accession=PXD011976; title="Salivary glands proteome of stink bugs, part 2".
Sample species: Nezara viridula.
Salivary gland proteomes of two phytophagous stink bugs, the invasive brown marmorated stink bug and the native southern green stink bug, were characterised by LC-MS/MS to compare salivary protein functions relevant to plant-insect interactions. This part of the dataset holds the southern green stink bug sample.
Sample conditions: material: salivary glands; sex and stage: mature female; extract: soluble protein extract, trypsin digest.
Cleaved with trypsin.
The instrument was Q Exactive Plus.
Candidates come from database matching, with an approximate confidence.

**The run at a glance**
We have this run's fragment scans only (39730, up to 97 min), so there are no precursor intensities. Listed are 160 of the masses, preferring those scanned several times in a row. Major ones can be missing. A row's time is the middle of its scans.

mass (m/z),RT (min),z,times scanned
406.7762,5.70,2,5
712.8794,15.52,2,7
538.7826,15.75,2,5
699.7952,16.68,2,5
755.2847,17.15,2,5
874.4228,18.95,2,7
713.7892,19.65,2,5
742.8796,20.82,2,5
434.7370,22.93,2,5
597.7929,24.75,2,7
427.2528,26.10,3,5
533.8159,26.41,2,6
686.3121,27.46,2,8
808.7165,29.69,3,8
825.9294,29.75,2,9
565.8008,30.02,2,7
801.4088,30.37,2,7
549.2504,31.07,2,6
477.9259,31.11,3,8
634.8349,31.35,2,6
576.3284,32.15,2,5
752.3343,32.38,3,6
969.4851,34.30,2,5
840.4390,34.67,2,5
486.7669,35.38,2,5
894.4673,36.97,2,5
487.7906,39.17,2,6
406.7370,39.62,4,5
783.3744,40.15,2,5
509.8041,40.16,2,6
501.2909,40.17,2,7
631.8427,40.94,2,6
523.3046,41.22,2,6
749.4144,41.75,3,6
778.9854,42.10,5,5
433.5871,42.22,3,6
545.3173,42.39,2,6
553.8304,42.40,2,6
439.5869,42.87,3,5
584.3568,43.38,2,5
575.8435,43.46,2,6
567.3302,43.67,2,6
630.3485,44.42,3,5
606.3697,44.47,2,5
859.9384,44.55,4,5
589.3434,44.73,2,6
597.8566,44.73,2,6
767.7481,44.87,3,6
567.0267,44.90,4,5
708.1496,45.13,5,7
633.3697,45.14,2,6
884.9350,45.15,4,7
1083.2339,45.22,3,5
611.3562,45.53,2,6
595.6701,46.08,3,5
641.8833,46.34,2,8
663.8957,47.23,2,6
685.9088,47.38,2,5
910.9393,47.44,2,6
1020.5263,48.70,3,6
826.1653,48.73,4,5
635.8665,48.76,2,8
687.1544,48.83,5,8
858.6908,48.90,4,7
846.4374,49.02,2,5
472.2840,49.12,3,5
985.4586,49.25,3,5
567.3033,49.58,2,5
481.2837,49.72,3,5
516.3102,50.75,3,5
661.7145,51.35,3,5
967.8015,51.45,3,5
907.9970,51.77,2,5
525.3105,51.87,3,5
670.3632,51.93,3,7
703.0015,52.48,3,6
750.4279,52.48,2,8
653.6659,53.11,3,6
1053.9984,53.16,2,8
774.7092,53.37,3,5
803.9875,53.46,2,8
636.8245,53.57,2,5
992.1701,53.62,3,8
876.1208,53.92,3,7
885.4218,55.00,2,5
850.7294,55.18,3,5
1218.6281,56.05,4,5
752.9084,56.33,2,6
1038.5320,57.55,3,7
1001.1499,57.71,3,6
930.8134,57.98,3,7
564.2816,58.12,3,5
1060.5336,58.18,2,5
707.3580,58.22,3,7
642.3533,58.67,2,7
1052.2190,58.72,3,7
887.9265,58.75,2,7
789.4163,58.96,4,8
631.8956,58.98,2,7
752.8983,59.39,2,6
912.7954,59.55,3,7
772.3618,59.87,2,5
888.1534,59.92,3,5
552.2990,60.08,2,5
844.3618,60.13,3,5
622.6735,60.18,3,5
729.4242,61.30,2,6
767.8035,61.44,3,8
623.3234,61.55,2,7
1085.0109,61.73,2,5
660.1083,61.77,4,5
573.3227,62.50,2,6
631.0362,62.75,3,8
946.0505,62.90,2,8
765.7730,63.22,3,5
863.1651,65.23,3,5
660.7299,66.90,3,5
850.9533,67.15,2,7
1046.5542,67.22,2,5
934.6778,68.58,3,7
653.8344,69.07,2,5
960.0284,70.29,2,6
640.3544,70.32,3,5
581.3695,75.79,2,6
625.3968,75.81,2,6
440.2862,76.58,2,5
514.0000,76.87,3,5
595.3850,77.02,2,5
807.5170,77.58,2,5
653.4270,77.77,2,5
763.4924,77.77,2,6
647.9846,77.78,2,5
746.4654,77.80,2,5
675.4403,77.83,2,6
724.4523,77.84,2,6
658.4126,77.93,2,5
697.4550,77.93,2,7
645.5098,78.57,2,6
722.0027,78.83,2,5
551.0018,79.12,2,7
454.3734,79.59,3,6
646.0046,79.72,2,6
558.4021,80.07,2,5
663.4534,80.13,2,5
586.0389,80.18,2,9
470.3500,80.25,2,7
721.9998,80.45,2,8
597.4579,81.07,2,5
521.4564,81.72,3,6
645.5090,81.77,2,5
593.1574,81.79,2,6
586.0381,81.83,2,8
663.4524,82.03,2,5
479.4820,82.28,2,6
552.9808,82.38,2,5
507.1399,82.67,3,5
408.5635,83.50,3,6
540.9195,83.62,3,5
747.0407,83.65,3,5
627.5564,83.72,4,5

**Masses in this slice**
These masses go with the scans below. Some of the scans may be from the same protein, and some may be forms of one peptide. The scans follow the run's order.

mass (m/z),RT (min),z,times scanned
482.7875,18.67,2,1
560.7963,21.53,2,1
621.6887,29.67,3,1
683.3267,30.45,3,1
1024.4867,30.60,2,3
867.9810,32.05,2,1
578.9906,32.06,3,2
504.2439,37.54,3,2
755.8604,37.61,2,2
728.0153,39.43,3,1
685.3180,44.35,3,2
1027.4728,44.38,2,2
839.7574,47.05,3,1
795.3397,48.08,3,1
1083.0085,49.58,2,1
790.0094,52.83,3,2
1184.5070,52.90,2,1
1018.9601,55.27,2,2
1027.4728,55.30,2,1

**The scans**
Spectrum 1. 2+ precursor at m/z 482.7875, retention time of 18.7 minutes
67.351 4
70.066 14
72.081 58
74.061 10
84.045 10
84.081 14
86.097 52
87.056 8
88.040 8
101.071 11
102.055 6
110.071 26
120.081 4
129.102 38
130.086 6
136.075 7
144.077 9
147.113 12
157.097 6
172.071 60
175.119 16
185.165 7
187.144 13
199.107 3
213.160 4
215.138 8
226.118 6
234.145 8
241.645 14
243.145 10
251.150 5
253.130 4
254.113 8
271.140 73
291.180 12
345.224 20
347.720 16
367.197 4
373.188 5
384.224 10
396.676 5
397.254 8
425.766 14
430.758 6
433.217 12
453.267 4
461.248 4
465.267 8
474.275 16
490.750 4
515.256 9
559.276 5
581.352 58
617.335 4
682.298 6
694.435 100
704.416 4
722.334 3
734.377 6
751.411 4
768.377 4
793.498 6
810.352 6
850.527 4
Marked peaks:
imm. V	72.081
imm. L/I	86.097
a1	87.056
imm. H	110.071
internal GV-CO	129.102
a2	144.077
internal GV	157.097
b2	172.071
y1	175.119
internal VI-CO	185.165
internal VI	213.160
y4^2+	241.645
a3	243.145
b3-H2O	253.130
b3-NH3	254.113
b3	271.140
y5^2+	291.180
y3	345.224
y6^2+	347.720
b4-NH3	367.197
b4	384.224
y7^2+	397.254
y8^2+	425.766
precursor-NH3^2+	474.275
y5	581.352
y6	694.435
y7	793.498
y8	850.527
Putative peptide: NGVIVHGLR [99%]
From: 40S ribosomal protein S12 (NEZAVI_LOCUS9697, A0A9P0HEM0)

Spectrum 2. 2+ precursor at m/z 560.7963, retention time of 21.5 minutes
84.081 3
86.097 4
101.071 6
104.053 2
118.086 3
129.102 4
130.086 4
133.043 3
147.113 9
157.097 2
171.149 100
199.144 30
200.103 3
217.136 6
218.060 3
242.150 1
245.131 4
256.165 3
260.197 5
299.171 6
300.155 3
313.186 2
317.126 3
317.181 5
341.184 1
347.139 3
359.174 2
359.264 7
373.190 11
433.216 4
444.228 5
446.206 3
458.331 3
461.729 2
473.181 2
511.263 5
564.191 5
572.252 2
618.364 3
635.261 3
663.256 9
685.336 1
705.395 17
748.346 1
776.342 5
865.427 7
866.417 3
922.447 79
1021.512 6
Marked peaks:
imm. K-NH3	84.081
imm. L/I	86.097
y1-H2O	129.102
y1-NH3	130.086
imm. C(cam)	133.043
y1	147.113
internal VG	157.097
a2	171.149
b2	199.144
internal GC[Carbamidomethyl]	218.060
b3	256.165
y2	260.197
internal VGC[Carbamidomethyl]	317.126
internal SC[Carbamidomethyl]V	347.139
internal C[Carbamidomethyl]VV	359.174
y3	359.264
y7^2+	433.216
internal SC[Carbamidomethyl]VV	446.206
y4	458.331
y8^2+	461.729
y9^2+	511.263
y5	618.364
a6	635.261
b6	663.256
y6	705.395
y7	865.427
y8	922.447
y9	1021.512
Putative peptide: VVGC[Carbamidomethyl]SC[Carbamidomethyl]VVIK [99%]
From: 40S ribosomal protein S12 (NEZAVI_LOCUS9697, A0A9P0HEM0)

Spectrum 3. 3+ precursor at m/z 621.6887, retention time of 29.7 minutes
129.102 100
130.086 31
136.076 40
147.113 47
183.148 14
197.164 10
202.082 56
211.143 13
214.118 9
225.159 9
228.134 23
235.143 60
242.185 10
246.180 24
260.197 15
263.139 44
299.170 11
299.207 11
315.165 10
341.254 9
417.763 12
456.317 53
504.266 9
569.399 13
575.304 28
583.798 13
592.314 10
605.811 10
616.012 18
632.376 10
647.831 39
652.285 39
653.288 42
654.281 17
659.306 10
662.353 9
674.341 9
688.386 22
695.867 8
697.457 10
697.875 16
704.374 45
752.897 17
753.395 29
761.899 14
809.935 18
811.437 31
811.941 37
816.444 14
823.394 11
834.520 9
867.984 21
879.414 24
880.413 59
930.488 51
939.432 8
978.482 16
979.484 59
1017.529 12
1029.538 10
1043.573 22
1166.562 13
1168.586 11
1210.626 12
Marked peaks:
y1-H2O	129.102
y1-NH3	130.086
y1	147.113
b2-NH3	225.159
b2	242.185
y2	246.180
internal VQA	299.170
b3	341.254
y7^2+	417.763
y4	456.317
y5	569.399
b10^2+	583.798
y10^2+	605.811
precursor-NH3^3+	616.012
b11^2+	647.831
y11^2+	662.353
b12-NH3^2+	695.867
y6	697.457
y12^2+	697.875
b12^2+	704.374
b13^2+	752.897
y13-NH3^2+	753.395
y13^2+	761.899
y14^2+	811.437
y14^2+ M+1	811.941
y7	834.520
y15^2+	867.984
b9	1029.538
y10	1210.626
Putative peptide: KLVQALC[Carbamidomethyl]SEHQIPLVK [99%]
From: 40S ribosomal protein S12 (NEZAVI_LOCUS9697, A0A9P0HEM0)

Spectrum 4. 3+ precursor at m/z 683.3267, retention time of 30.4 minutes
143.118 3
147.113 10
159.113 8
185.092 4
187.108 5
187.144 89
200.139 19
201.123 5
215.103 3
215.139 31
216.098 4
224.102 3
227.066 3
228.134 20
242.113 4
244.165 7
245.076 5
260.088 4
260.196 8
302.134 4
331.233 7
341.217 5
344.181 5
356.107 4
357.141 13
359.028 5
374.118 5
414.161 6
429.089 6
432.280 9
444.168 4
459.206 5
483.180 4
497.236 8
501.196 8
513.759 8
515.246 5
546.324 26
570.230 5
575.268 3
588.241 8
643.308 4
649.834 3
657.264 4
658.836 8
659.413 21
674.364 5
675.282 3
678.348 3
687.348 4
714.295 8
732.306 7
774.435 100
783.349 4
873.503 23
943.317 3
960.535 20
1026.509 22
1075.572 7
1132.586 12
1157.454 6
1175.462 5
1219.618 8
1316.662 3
Marked peaks:
y1	147.113
internal SV-CO	159.113
internal PS	185.092
internal SV	187.108
a2	187.144
internal IN-CO	200.139
internal VD	215.103
b2	215.139
internal NT	216.098
internal SGP-H2O	224.102
internal ED-H2O	227.066
internal IN	228.134
internal SGP	242.113
internal ED	245.076
internal SGD	260.088
y2	260.196
internal DSV	302.134
y3	331.233
b3	344.181
internal EDE-H2O	356.107
internal PSGD	357.141
internal EDE	374.118
y4	432.280
internal PSGDS	444.168
b4	459.206
y5	546.324
y13-H2O^2+	649.834
b6-H2O	657.264
y13^2+	658.836
y6	659.413
b6	675.282
y14-H2O^2+	678.348
y14^2+	687.348
b7-H2O	714.295
b7	732.306
y7	774.435
y8	873.503
y9	960.535
y10	1075.572
y11	1132.586
b12-H2O	1157.454
b12	1175.462
y12	1219.618
y13	1316.662
Putative peptide: TIEDESGPSGDSVDINTALK [99%]
From: 40S ribosomal protein S12 (NEZAVI_LOCUS9697, A0A9P0HEM0)

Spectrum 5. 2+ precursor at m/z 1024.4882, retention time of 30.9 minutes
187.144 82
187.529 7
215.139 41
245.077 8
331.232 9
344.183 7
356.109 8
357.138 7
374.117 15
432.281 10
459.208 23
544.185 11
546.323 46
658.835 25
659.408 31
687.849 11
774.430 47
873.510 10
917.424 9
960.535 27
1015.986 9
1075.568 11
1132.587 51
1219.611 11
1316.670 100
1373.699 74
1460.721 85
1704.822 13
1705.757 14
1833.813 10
The same neutral mass as scan 4, in a different charge state. Shared peaks include that scan's y7, y8, y9, y10, y11, y12, y13 and y13^2+.
Marked peaks:
a2	187.144
b2	215.139
internal ED	245.077
y3	331.232
b3	344.183
internal EDE-H2O	356.109
internal PSGD	357.138
internal EDE	374.117
y4	432.281
b4	459.208
y5	546.323
y13^2+	658.835
y6	659.408
y7	774.430
y8	873.510
y18^2+	917.424
y9	960.535
precursor-NH3^2+	1015.986
y10	1075.568
y11	1132.587
y12	1219.611
y13	1316.670
y14	1373.699
y15	1460.721
y17	1704.822
y18	1833.813
Putative peptide: TIEDESGPSGDSVDINTALK [99%]
From: 40S ribosomal protein S12 (NEZAVI_LOCUS9697, A0A9P0HEM0)

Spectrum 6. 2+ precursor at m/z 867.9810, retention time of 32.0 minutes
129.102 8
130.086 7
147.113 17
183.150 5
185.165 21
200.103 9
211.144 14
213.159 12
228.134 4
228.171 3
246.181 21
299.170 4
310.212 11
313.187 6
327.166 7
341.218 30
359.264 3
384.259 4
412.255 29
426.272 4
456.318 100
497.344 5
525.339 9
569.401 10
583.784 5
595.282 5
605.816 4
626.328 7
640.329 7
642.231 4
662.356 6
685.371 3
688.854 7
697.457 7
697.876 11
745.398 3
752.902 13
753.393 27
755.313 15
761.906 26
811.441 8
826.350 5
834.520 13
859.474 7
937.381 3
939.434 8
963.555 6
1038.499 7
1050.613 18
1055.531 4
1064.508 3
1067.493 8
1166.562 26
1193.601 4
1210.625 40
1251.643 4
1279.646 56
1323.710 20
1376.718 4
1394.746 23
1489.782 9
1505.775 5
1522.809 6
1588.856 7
Against scan 3, this peptide measures about 128.10 Da lighter. The peaks in common include scan 3's y6, y7, y10, y10^2+, y11^2+, y12^2+, y13^2+ and y14^2+. Shifted by that mass, divided by the ion's charge: scan 3's b3 to 213.159 (b2 here), b11^2+ to 583.784 (b10^2+ here), b12^2+ to 640.329 (b11^2+ here), b13^2+ to 688.854 (b12^2+ here).
Marked peaks:
y1-H2O	129.102
y1-NH3	130.086
y1	147.113
internal IP-CO	183.150
a2	185.165
internal QA	200.103
internal IP	211.144
b2	213.159
internal VQ	228.134
y2-H2O	228.171
y2	246.181
internal VQA	299.170
internal PLV	310.212
internal QAL	313.187
b3	341.218
y3	359.264
a4	384.259
b4	412.255
y4	456.318
a5	497.344
b5	525.339
y5	569.401
b10^2+	583.784
y10^2+	605.816
b11^2+	640.329
y11^2+	662.356
b6	685.371
b12^2+	688.854
y6	697.457
y12^2+	697.876
b13^2+	745.398
y13-H2O^2+	752.902
y13-NH3^2+	753.393
y13^2+	761.906
y14^2+	811.441
y7	834.520
precursor-NH3^2+	859.474
y8	963.555
b9	1038.499
b10	1166.562
y10-NH3	1193.601
y10	1210.625
a11	1251.643
b11	1279.646
y11	1323.710
y12	1394.746
b13	1489.782
y13-NH3	1505.775
y13	1522.809
b14	1588.856
Putative peptide: LVQALC[Carbamidomethyl]SEHQIPLVK [99%]
From: 40S ribosomal protein S12 (NEZAVI_LOCUS9697, A0A9P0HEM0)

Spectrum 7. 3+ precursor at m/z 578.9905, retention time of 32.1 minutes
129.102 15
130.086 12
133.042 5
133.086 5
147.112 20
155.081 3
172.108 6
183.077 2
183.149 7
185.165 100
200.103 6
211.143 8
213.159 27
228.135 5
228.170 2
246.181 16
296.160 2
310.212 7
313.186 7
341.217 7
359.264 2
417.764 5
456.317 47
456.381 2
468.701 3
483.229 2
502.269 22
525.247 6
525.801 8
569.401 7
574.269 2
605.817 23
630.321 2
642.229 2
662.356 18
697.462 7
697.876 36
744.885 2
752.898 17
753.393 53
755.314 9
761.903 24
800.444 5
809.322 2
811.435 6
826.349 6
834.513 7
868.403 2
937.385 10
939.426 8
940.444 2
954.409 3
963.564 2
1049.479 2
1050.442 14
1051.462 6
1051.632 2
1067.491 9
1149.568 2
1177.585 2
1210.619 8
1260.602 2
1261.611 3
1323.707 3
Same neutral mass as scan 6, in a different charge state and at about the same time. The peaks in common include that scan's y8, y10, y10^2+, y11, y11^2+, y12^2+, y13^2+ and y14^2+.
Marked peaks:
y1-H2O	129.102
y1-NH3	130.086
imm. C(cam)	133.042
y1	147.112
internal QA-CO	172.108
internal IP-CO	183.149
a2	185.165
internal QA	200.103
internal IP	211.143
b2	213.159
internal VQ	228.135
y2-H2O	228.170
y2	246.181
internal PLV	310.212
internal QAL	313.186
b3	341.217
y3	359.264
y7^2+	417.764
y4	456.317
y9^2+	525.801
y5	569.401
y10^2+	605.817
y11^2+	662.356
y6	697.462
y12^2+	697.876
y13-H2O^2+	752.898
y13-NH3^2+	753.393
y13^2+	761.903
y14^2+	811.435
y7	834.513
y8	963.564
y10	1210.619
y11	1323.707
Putative peptide: LVQALC[Carbamidomethyl]SEHQIPLVK [99%]
From: 40S ribosomal protein S12 (NEZAVI_LOCUS9697, A0A9P0HEM0)

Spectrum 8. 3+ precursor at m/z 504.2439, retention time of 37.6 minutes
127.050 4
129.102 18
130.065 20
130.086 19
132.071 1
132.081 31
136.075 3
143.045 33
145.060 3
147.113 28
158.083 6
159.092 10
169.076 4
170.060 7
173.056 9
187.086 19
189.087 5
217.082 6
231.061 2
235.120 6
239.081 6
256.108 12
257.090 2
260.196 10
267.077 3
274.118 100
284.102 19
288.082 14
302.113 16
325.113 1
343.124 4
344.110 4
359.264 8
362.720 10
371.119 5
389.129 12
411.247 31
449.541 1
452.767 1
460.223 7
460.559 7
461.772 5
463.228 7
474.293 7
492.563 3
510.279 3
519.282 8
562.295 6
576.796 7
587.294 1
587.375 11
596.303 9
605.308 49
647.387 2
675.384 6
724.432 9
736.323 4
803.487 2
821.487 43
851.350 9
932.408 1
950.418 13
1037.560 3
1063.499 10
Marked peaks:
y1-H2O	129.102
y1-NH3	130.086
internal GD-CO	145.060
y1	147.113
imm. W	159.092
internal GD	173.056
internal DT-CO	189.087
internal DT	217.082
internal DD	231.061
internal PH	235.120
y2	260.196
a2	274.118
b2-H2O	284.102
internal GDD	288.082
b2	302.113
y3	359.264
y6^2+	362.720
internal GDDT	389.129
y7^2+	411.247
y8-H2O^2+	452.767
y8^2+	461.772
internal PHLD	463.228
y4	474.293
y9-H2O^2+	510.279
y9^2+	519.282
internal PHLDV	562.295
y10^2+	576.796
y5	587.375
y11-H2O^2+	596.303
y11^2+	605.308
internal PHLDVL	675.384
y6	724.432
y7	821.487
y9	1037.560
Putative peptide: DWGDDTPHLDVLK [99%]
From: 40S ribosomal protein S12 (NEZAVI_LOCUS9697, A0A9P0HEM0)

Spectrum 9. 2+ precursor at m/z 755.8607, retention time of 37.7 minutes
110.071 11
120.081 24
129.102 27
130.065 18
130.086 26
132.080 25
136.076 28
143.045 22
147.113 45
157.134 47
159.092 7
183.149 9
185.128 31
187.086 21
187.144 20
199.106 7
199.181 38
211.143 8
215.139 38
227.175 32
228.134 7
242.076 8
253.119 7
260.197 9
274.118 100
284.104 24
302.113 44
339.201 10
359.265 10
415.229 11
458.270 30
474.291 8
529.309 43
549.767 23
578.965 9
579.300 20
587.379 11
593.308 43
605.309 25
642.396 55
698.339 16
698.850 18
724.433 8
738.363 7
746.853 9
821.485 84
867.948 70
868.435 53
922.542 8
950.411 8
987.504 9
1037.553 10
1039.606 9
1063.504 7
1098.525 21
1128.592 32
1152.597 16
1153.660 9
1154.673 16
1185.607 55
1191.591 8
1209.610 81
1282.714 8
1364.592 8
Same neutral mass as scan 8, at another charge and at about the same time. Shared peaks include scan 8's y2, y3, y4, y5, y6, y7, y9 and y11^2+.
Marked peaks:
imm. H	110.071
y1-H2O	129.102
y1-NH3	130.086
y1	147.113
imm. W	159.092
y2	260.197
a2	274.118
b2-H2O	284.104
b2	302.113
y3	359.265
y4	474.291
y5	587.379
y11^2+	605.309
y6	724.433
precursor-H2O^2+	746.853
y7	821.485
y8	922.542
y9	1037.553
y10	1152.597
y11-H2O	1191.591
y11	1209.610
Putative peptide: DWGDDTPHLDVLK [99%]
From: 40S ribosomal protein S12 (NEZAVI_LOCUS9697, A0A9P0HEM0)

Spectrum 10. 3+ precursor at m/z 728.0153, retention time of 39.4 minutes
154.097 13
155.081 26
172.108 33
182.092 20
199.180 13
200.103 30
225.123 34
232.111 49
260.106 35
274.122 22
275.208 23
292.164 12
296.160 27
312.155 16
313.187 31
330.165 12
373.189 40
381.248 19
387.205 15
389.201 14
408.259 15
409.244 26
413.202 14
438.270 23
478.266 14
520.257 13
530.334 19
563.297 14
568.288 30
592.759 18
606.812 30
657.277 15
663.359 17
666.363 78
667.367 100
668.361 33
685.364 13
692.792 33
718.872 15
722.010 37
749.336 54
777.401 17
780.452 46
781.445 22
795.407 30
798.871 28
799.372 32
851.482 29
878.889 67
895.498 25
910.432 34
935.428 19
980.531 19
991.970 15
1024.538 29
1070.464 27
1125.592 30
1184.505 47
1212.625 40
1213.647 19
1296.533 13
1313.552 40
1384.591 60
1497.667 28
Marked peaks:
a2	172.108
b2-H2O	182.092
b2	200.103
internal C[Carbamidomethyl]V-CO	232.111
internal C[Carbamidomethyl]V	260.106
internal LC[Carbamidomethyl]	274.122
y2	275.208
internal YK	292.164
b3-NH3	296.160
b3	313.187
internal LC[Carbamidomethyl]V	373.189
internal LLC[Carbamidomethyl]	387.205
y6-H2O^2+	389.201
b4-H2O	408.259
b4-NH3	409.244
y3	438.270
internal PMYK	520.257
b5-H2O	568.288
y9^2+	592.759
y10^2+	657.277
y5	666.363
b6	685.364
y11^2+	692.792
precursor-H2O^3+	722.010
y12^2+	749.336
y6-H2O	777.401
y6	795.407
y13^2+	798.871
y13^2+ M+1	799.372
b8-H2O	851.482
y14^2+	878.889
y7	910.432
y15^2+	935.428
b9-H2O	980.531
y16^2+	991.970
y8	1070.464
y9	1184.505
y10-NH3	1296.533
y10	1313.552
y11	1384.591
y12	1497.667
Putative peptide: QALLC[Carbamidomethyl]VLAENC[Carbamidomethyl]DEPMYKK [99%]
From: 40S ribosomal protein S12 (NEZAVI_LOCUS9697, A0A9P0HEM0)

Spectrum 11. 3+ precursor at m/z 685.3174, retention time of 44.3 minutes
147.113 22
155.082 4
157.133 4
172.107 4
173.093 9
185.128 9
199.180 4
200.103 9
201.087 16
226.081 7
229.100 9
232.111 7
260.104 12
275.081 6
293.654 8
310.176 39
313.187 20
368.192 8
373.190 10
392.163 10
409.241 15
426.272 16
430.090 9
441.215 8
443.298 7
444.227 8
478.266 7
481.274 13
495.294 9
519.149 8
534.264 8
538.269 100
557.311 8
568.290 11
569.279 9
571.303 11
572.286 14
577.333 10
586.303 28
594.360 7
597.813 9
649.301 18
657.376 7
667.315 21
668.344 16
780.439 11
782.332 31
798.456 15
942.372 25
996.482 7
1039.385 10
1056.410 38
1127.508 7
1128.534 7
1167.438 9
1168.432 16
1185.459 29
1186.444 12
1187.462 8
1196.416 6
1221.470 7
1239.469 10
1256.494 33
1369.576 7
Against scan 10, the neutral mass is about 128.09 Da lighter. Recurring here: that scan's b2 and b3. Moved by the same mass: that scan's y2 to 147.113 (y1 here), y3 to 310.176 (y2 here), y5 to 538.269 (y4 here), y6 to 667.315 (y5 here), y7 to 782.332 (y6 here).
Marked peaks:
y1	147.113
internal AL-CO	157.133
a2	172.107
internal AE-CO	173.093
internal AL	185.128
b2	200.103
internal AE	201.087
internal PM	229.100
internal C[Carbamidomethyl]V-CO	232.111
internal C[Carbamidomethyl]V	260.104
internal NC[Carbamidomethyl]	275.081
y2	310.176
b3	313.187
internal LC[Carbamidomethyl]V	373.190
internal PMY	392.163
b4-NH3	409.241
b4	426.272
y3	441.215
internal C[Carbamidomethyl]VLA	444.227
internal ENC[Carbamidomethyl]D	519.149
y4	538.269
b5-H2O	568.290
b5-NH3	569.279
b5	586.303
y5-H2O	649.301
y5	667.315
b6-NH3	668.344
b7-H2O	780.439
y6	782.332
b7	798.456
y7	942.372
y8-NH3	1039.385
y8	1056.410
y9-H2O	1167.438
y9-NH3	1168.432
y9	1185.459
y10-NH3	1239.469
y10	1256.494
y11	1369.576
Putative peptide: QALLC[Carbamidomethyl]VLAENC[Carbamidomethyl]DEPMYK [99%]
From: 40S ribosomal protein S12 (NEZAVI_LOCUS9697, A0A9P0HEM0)

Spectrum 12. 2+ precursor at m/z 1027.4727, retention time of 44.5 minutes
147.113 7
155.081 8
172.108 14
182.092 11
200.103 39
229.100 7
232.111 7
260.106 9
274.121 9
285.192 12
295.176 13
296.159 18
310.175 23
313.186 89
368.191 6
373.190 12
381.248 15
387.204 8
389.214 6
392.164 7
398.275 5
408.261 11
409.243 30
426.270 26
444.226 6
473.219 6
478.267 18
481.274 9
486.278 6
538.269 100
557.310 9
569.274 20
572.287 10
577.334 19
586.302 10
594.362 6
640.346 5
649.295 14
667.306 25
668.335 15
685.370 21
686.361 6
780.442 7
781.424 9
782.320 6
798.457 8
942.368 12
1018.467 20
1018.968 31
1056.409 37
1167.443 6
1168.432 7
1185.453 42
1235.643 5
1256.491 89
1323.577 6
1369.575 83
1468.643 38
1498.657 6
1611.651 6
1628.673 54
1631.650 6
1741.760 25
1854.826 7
The same neutral mass as scan 11, at another charge and at about the same time. The peaks in common include scan 11's y2, y4, y5, y7, y8, y9, y10 and y11.
Marked peaks:
y1	147.113
a2	172.108
b2-H2O	182.092
b2	200.103
internal PM	229.100
internal C[Carbamidomethyl]V-CO	232.111
internal C[Carbamidomethyl]V	260.106
internal LC[Carbamidomethyl]	274.121
a3	285.192
b3-H2O	295.176
b3-NH3	296.159
y2	310.175
b3	313.186
internal LC[Carbamidomethyl]V	373.190
internal LLC[Carbamidomethyl]	387.204
internal PMY	392.164
a4	398.275
b4-H2O	408.261
b4-NH3	409.243
b4	426.270
internal C[Carbamidomethyl]VLA	444.226
y4	538.269
b5-NH3	569.274
b5	586.302
y5-H2O	649.295
y5	667.306
b6	685.370
b7-H2O	780.442
b7-NH3	781.424
b7	798.457
y7	942.368
precursor-H2O^2+	1018.467
precursor-NH3^2+	1018.968
y8	1056.409
y9-H2O	1167.443
y9-NH3	1168.432
y9	1185.453
y10	1256.491
y11	1369.575
y12	1468.643
b13-H2O	1498.657
y13-NH3	1611.651
y13	1628.673
y14	1741.760
y15	1854.826
Putative peptide: QALLC[Carbamidomethyl]VLAENC[Carbamidomethyl]DEPMYK [99%]
From: 40S ribosomal protein S12 (NEZAVI_LOCUS9697, A0A9P0HEM0)

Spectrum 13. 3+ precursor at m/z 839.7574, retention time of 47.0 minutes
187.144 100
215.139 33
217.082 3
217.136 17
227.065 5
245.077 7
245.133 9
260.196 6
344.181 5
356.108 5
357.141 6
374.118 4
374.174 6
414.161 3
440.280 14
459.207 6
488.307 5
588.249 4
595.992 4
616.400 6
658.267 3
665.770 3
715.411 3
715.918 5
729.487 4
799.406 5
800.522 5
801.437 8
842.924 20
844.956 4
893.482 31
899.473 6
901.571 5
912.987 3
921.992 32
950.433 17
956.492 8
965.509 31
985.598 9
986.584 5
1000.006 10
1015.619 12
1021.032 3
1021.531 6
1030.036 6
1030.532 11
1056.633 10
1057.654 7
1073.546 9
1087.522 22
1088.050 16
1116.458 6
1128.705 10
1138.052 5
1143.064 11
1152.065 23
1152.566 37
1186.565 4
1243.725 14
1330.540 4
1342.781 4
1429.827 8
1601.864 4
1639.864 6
Compared with scan 5, this peptide measures about 469.29 Da heavier. The peaks in common include that scan's b2, b3 and b4. Moved by the same mass: that scan's y3 to 800.522 (y7 here), y4 to 901.571 (y8 here), y5 to 1015.619 (y9 here), y6 to 1128.705 (y10 here), y7 to 1243.725 (y11 here).
Marked peaks:
a2	187.144
b2	215.139
internal ES	217.082
internal ED-H2O	227.065
internal ED	245.077
y2	260.196
b3	344.181
internal EDE-H2O	356.108
internal PSGD	357.141
internal EDE	374.118
b4	459.207
y4	488.307
b5	588.249
y5	616.400
y13^2+	715.411
y13^2+ M+1	715.918
y6	729.487
y7	800.522
y15^2+	801.437
y16^2+	844.956
y17^2+	893.482
y8	901.571
y18-H2O^2+	912.987
y18^2+	921.992
y19^2+	965.509
y9	1015.619
y20-H2O^2+	1021.032
y20-H2O^2+ M+1	1021.531
y20^2+	1030.036
y20^2+ M+1	1030.532
y10	1128.705
y22-H2O^2+	1143.064
y22^2+	1152.065
y22^2+ M+1	1152.566
y11	1243.725
y12	1342.781
y13	1429.827
y15	1601.864
Putative peptide: TIEDESGPSGDSVDINTALKEVLK [99%]
From: 40S ribosomal protein S12 (NEZAVI_LOCUS9697, A0A9P0HEM0)

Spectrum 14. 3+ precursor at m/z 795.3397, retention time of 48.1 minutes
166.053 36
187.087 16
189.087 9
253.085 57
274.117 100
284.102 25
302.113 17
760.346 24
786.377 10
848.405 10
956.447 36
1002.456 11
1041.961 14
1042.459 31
Marked peaks:
y1	166.053
y2-CH4SO	189.087
y2	253.085
a2	274.117
b2-H2O	284.102
b2	302.113
y18^2+	1041.961
y18^2+ M+1	1042.459
Putative peptide: DWGDDTPHLDVLKDYMTESM[Oxidation] [60%]
From: 40S ribosomal protein S12 (NEZAVI_LOCUS9697, A0A9P0HEM0), if the peptide is right

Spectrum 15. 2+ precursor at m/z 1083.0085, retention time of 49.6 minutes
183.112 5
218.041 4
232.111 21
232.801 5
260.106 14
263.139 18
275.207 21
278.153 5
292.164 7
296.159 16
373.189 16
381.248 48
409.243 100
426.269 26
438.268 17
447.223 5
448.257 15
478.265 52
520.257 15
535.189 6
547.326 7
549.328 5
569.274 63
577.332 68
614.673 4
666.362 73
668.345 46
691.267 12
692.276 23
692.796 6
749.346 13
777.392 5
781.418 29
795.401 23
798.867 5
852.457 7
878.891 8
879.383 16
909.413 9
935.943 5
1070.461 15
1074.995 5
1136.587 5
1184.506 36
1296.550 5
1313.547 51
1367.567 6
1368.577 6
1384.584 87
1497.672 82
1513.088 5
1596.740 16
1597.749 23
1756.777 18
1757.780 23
Compared with scan 10, this peptide measures about 17.02 Da lighter. Recurring here: that scan's y9, y10, y11, y11^2+, y12, y12^2+, y13^2+ and y14^2+. Shifted by that mass: scan 10's b3 to 296.159, b6 to 668.345.
Marked peaks:
internal C[Carbamidomethyl]V-CO	232.111
internal C[Carbamidomethyl]V	260.106
y2	275.207
b3-H2O	278.153
internal YK	292.164
b3	296.159
internal LC[Carbamidomethyl]V	373.189
a4	381.248
b4	409.243
y3	438.268
internal PMYK	520.257
b5	569.274
y5	666.362
b6	668.345
y11^2+	692.796
y12^2+	749.346
y6-H2O	777.392
b7	781.418
y6	795.401
y13^2+	798.867
b8	852.457
y14^2+	878.891
y8	1070.461
y9	1184.506
y10	1313.547
y11-NH3	1367.567
y11-NH3 M+1	1368.577
y11	1384.584
y12	1497.672
y13	1596.740
y13 M+1	1597.749
y14	1756.777
y14 M+1	1757.780
Putative peptide: [Gln->pyro-Glu]-QALLC[Carbamidomethyl]VLAENC[Carbamidomethyl]DEPMYKK [99%]
From: 40S ribosomal protein S12 (NEZAVI_LOCUS9697, A0A9P0HEM0)

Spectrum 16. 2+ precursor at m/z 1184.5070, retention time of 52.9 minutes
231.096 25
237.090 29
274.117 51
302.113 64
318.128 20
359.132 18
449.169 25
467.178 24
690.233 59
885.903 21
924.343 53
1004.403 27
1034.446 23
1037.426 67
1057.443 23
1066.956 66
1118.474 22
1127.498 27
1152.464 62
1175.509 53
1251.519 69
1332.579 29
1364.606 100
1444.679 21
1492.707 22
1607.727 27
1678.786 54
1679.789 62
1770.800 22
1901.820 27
Compared with scan 8, the neutral mass is about 857.29 Da heavier. The peaks in common include that scan's b2. Shifted by that mass: scan 8's y1 to 1004.403 (y8 here), y5 to 1444.679 (y12 here), y7 to 1678.786 (y14 here).
Marked peaks:
internal TE	231.096
y2	237.090
a2	274.117
b2	302.113
internal TES	318.128
b3	359.132
y4-H2O	449.169
y4	467.178
b6	690.233
b15^2+	885.903
b8	924.343
y8	1004.403
b9	1037.426
b18-H2O^2+	1057.443
y19-NH3^2+	1118.474
b10	1152.464
precursor-H2O^2+	1175.509
b11	1251.519
b12	1364.606
y12	1444.679
b13	1492.707
b14	1607.727
y14	1678.786
y14 M+1	1679.789
b15	1770.800
b16	1901.820
Putative peptide: DWGDDTPHLDVLKDYMTESM [99%]
From: 40S ribosomal protein S12 (NEZAVI_LOCUS9697, A0A9P0HEM0)

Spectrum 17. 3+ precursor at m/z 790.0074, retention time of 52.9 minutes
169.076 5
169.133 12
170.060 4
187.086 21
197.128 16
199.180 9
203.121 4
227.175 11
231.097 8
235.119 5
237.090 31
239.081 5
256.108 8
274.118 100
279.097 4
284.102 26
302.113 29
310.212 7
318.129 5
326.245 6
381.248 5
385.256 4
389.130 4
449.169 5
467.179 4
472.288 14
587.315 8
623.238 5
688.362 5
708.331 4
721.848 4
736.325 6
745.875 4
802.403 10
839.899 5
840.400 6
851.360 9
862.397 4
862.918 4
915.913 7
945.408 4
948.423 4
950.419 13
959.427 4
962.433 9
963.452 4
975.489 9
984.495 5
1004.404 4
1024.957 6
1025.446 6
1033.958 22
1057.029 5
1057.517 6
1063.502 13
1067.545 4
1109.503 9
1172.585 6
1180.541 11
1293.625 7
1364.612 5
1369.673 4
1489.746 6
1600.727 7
Same neutral mass as scan 16, at another charge and at about the same time. Shared peaks include that scan's b2, b12, y2, y4 and y8.
Marked peaks:
internal TE	231.097
internal PH	235.119
y2	237.090
a2	274.118
internal DY	279.097
b2-H2O	284.102
b2	302.113
internal TES	318.129
internal GDDT	389.130
y4-H2O	449.169
y4	467.179
y14^2+	839.899
y14^2+ M+1	840.400
y8	1004.404
y18-H2O^2+	1024.957
y18-NH3^2+	1025.446
y18^2+	1033.958
b12	1364.612
Putative peptide: DWGDDTPHLDVLKDYMTESM [90%]
From: 40S ribosomal protein S12 (NEZAVI_LOCUS9697, A0A9P0HEM0)

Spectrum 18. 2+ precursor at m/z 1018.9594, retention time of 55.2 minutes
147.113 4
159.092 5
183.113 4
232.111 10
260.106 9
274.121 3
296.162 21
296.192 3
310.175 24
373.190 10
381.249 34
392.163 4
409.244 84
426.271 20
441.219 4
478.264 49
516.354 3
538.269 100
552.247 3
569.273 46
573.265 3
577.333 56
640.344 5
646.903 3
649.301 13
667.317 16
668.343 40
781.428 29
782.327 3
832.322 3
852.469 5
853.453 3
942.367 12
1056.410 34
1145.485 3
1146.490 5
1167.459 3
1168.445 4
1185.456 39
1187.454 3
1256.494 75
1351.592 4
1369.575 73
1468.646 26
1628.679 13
Relative to scan 11, the neutral mass is about 17.03 Da lighter. The peaks in common include that scan's y4, y5, y6, y7, y8, y9, y10 and y11. Shifted by that mass: that scan's b3 to 296.162, b4 to 409.244, b5 to 569.273, b7 to 781.428.
Marked peaks:
y1	147.113
internal C[Carbamidomethyl]V-CO	232.111
internal C[Carbamidomethyl]V	260.106
internal LC[Carbamidomethyl]	274.121
b3	296.162
y2	310.175
internal LC[Carbamidomethyl]V	373.190
a4	381.249
internal PMY	392.163
b4	409.244
y3	441.219
y4	538.269
b5-NH3	552.247
b5	569.273
y5-H2O	649.301
y5	667.317
b6	668.343
b7	781.428
y6	782.327
b8	852.469
y7	942.367
y8	1056.410
y9-H2O	1167.459
y9-NH3	1168.445
y9	1185.456
y10	1256.494
y11	1369.575
y12	1468.646
y13	1628.679
Putative peptide: [Gln->pyro-Glu]-QALLC[Carbamidomethyl]VLAENC[Carbamidomethyl]DEPMYK [99%]
From: 40S ribosomal protein S12 (NEZAVI_LOCUS9697, A0A9P0HEM0)

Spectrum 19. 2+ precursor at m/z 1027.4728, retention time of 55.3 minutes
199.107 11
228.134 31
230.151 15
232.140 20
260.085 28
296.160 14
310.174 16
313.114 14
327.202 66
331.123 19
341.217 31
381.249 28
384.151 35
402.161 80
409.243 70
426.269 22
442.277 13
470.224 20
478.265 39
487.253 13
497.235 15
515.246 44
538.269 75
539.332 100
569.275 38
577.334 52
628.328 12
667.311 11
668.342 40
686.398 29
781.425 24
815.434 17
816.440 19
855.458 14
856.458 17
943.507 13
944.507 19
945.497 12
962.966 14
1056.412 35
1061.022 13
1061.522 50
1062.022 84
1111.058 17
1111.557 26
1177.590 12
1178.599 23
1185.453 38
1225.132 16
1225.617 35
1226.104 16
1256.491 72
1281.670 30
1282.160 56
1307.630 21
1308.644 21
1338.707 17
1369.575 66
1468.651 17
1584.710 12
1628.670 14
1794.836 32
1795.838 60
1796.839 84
Same precursor as scan 12, but 11 min later. Shared peaks include that scan's y4, y5, y8, y9, y10, y11, y12 and y13.
Marked peaks:
b3-NH3	296.160
y2	310.174
b4-NH3	409.243
b4	426.269
y4	538.269
b5-NH3	569.275
y5	667.311
b6-NH3	668.342
b7-NH3	781.425
y8	1056.412
y9	1185.453
y10	1256.491
y11	1369.575
y12	1468.651
y13	1628.670
Putative peptide: QALLC[Carbamidomethyl]VLAENC[Carbamidomethyl]DEPMYK [99%]
From: 40S ribosomal protein S12 (NEZAVI_LOCUS9697, A0A9P0HEM0)

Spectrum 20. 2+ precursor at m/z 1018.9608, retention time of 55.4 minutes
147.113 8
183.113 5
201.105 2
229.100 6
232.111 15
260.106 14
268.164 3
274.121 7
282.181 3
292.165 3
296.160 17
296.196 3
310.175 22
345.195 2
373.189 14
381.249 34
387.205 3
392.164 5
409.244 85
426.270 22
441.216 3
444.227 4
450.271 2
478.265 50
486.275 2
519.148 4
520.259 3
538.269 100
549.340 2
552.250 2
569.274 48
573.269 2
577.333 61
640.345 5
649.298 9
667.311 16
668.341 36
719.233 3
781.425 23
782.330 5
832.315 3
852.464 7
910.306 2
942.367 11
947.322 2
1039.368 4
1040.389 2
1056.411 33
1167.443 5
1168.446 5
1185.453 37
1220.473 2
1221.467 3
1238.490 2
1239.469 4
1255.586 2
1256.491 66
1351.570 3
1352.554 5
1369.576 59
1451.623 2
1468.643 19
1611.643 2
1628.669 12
The same precursor as scan 18 and at about the same time. Recurring here: scan 18's y5, y7, y8, y9, y10, y11, y12 and y13.
Marked peaks:
y1	147.113
internal PM-CO	201.105
internal PM	229.100
internal C[Carbamidomethyl]V-CO	232.111
internal C[Carbamidomethyl]V	260.106
a3	268.164
internal LC[Carbamidomethyl]	274.121
y2-H2O	292.165
b3	296.160
y2	310.175
internal LC[Carbamidomethyl]V	373.189
a4	381.249
internal LLC[Carbamidomethyl]	387.205
internal PMY	392.164
b4	409.244
y3	441.216
internal C[Carbamidomethyl]VLA	444.227
internal LLC[Carbamidomethyl]V	486.275
internal ENC[Carbamidomethyl]D	519.148
y4-H2O	520.259
y4	538.269
b5-NH3	552.250
b5	569.274
a6	640.345
y5-H2O	649.298
y5	667.311
b6	668.341
b7	781.425
b8	852.464
y7	942.367
y8	1056.411
y9-H2O	1167.443
y9-H2O M+1	1168.446
y9	1185.453
y10-H2O	1238.490
y10-NH3	1239.469
b11	1255.586
y10	1256.491
y11-H2O	1351.570
y11-NH3	1352.554
y11	1369.576
y12-NH3	1451.623
y12	1468.643
y13-NH3	1611.643
y13	1628.669
Putative peptide: [Gln->pyro-Glu]-QALLC[Carbamidomethyl]VLAENC[Carbamidomethyl]DEPMYK [99%]
From: 40S ribosomal protein S12 (NEZAVI_LOCUS9697, A0A9P0HEM0)

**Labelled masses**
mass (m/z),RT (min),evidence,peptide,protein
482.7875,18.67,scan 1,NGVIVHGLR,40S ribosomal protein S12 (A0A9P0HEM0)
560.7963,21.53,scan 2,VVGC[Carbamidomethyl]SC[Carbamidomethyl]VVIK,40S ribosomal protein S12 (A0A9P0HEM0)
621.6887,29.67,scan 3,KLVQALC[Carbamidomethyl]SEHQIPLVK,40S ribosomal protein S12 (A0A9P0HEM0)
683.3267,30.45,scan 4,TIEDESGPSGDSVDINTALK,40S ribosomal protein S12 (A0A9P0HEM0)
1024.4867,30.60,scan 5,TIEDESGPSGDSVDINTALK,40S ribosomal protein S12 (A0A9P0HEM0)
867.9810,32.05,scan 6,LVQALC[Carbamidomethyl]SEHQIPLVK,40S ribosomal protein S12 (A0A9P0HEM0)
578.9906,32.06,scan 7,LVQALC[Carbamidomethyl]SEHQIPLVK,40S ribosomal protein S12 (A0A9P0HEM0)
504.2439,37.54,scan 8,DWGDDTPHLDVLK,40S ribosomal protein S12 (A0A9P0HEM0)
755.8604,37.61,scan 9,DWGDDTPHLDVLK,40S ribosomal protein S12 (A0A9P0HEM0)
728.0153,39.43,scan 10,QALLC[Carbamidomethyl]VLAENC[Carbamidomethyl]DEPMYKK,40S ribosomal protein S12 (A0A9P0HEM0)
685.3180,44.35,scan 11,QALLC[Carbamidomethyl]VLAENC[Carbamidomethyl]DEPMYK,40S ribosomal protein S12 (A0A9P0HEM0)
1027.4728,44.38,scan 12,QALLC[Carbamidomethyl]VLAENC[Carbamidomethyl]DEPMYK,40S ribosomal protein S12 (A0A9P0HEM0)
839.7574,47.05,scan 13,TIEDESGPSGDSVDINTALKEVLK,40S ribosomal protein S12 (A0A9P0HEM0)
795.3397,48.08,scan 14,DWGDDTPHLDVLKDYMTESM[Oxidation] (uncertain),"40S ribosomal protein S12 (A0A9P0HEM0), if the peptide is right"
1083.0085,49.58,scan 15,[Gln->pyro-Glu]-QALLC[Carbamidomethyl]VLAENC[Carbamidomethyl]DEPMYKK,40S ribosomal protein S12 (A0A9P0HEM0)
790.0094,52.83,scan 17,DWGDDTPHLDVLKDYMTESM,40S ribosomal protein S12 (A0A9P0HEM0)
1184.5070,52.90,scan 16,DWGDDTPHLDVLKDYMTESM,40S ribosomal protein S12 (A0A9P0HEM0)
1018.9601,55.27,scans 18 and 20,[Gln->pyro-Glu]-QALLC[Carbamidomethyl]VLAENC[Carbamidomethyl]DEPMYK,40S ribosomal protein S12 (A0A9P0HEM0)
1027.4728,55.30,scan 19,QALLC[Carbamidomethyl]VLAENC[Carbamidomethyl]DEPMYK,40S ribosomal protein S12 (A0A9P0HEM0)

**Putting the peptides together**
- Scans 1, 2, 3, 4, 5, 6, 7, 8, 9, 10, 11, 12, 13, 15, 16, 17, 18, 19 and 20: 10 peptides of 40S ribosomal protein S12 (NEZAVI_LOCUS9697, A0A9P0HEM0). These scans cover residues 2-25, 30-38, 48-80 and 105-134 of its 134 residues. Scan 14 may belong here too.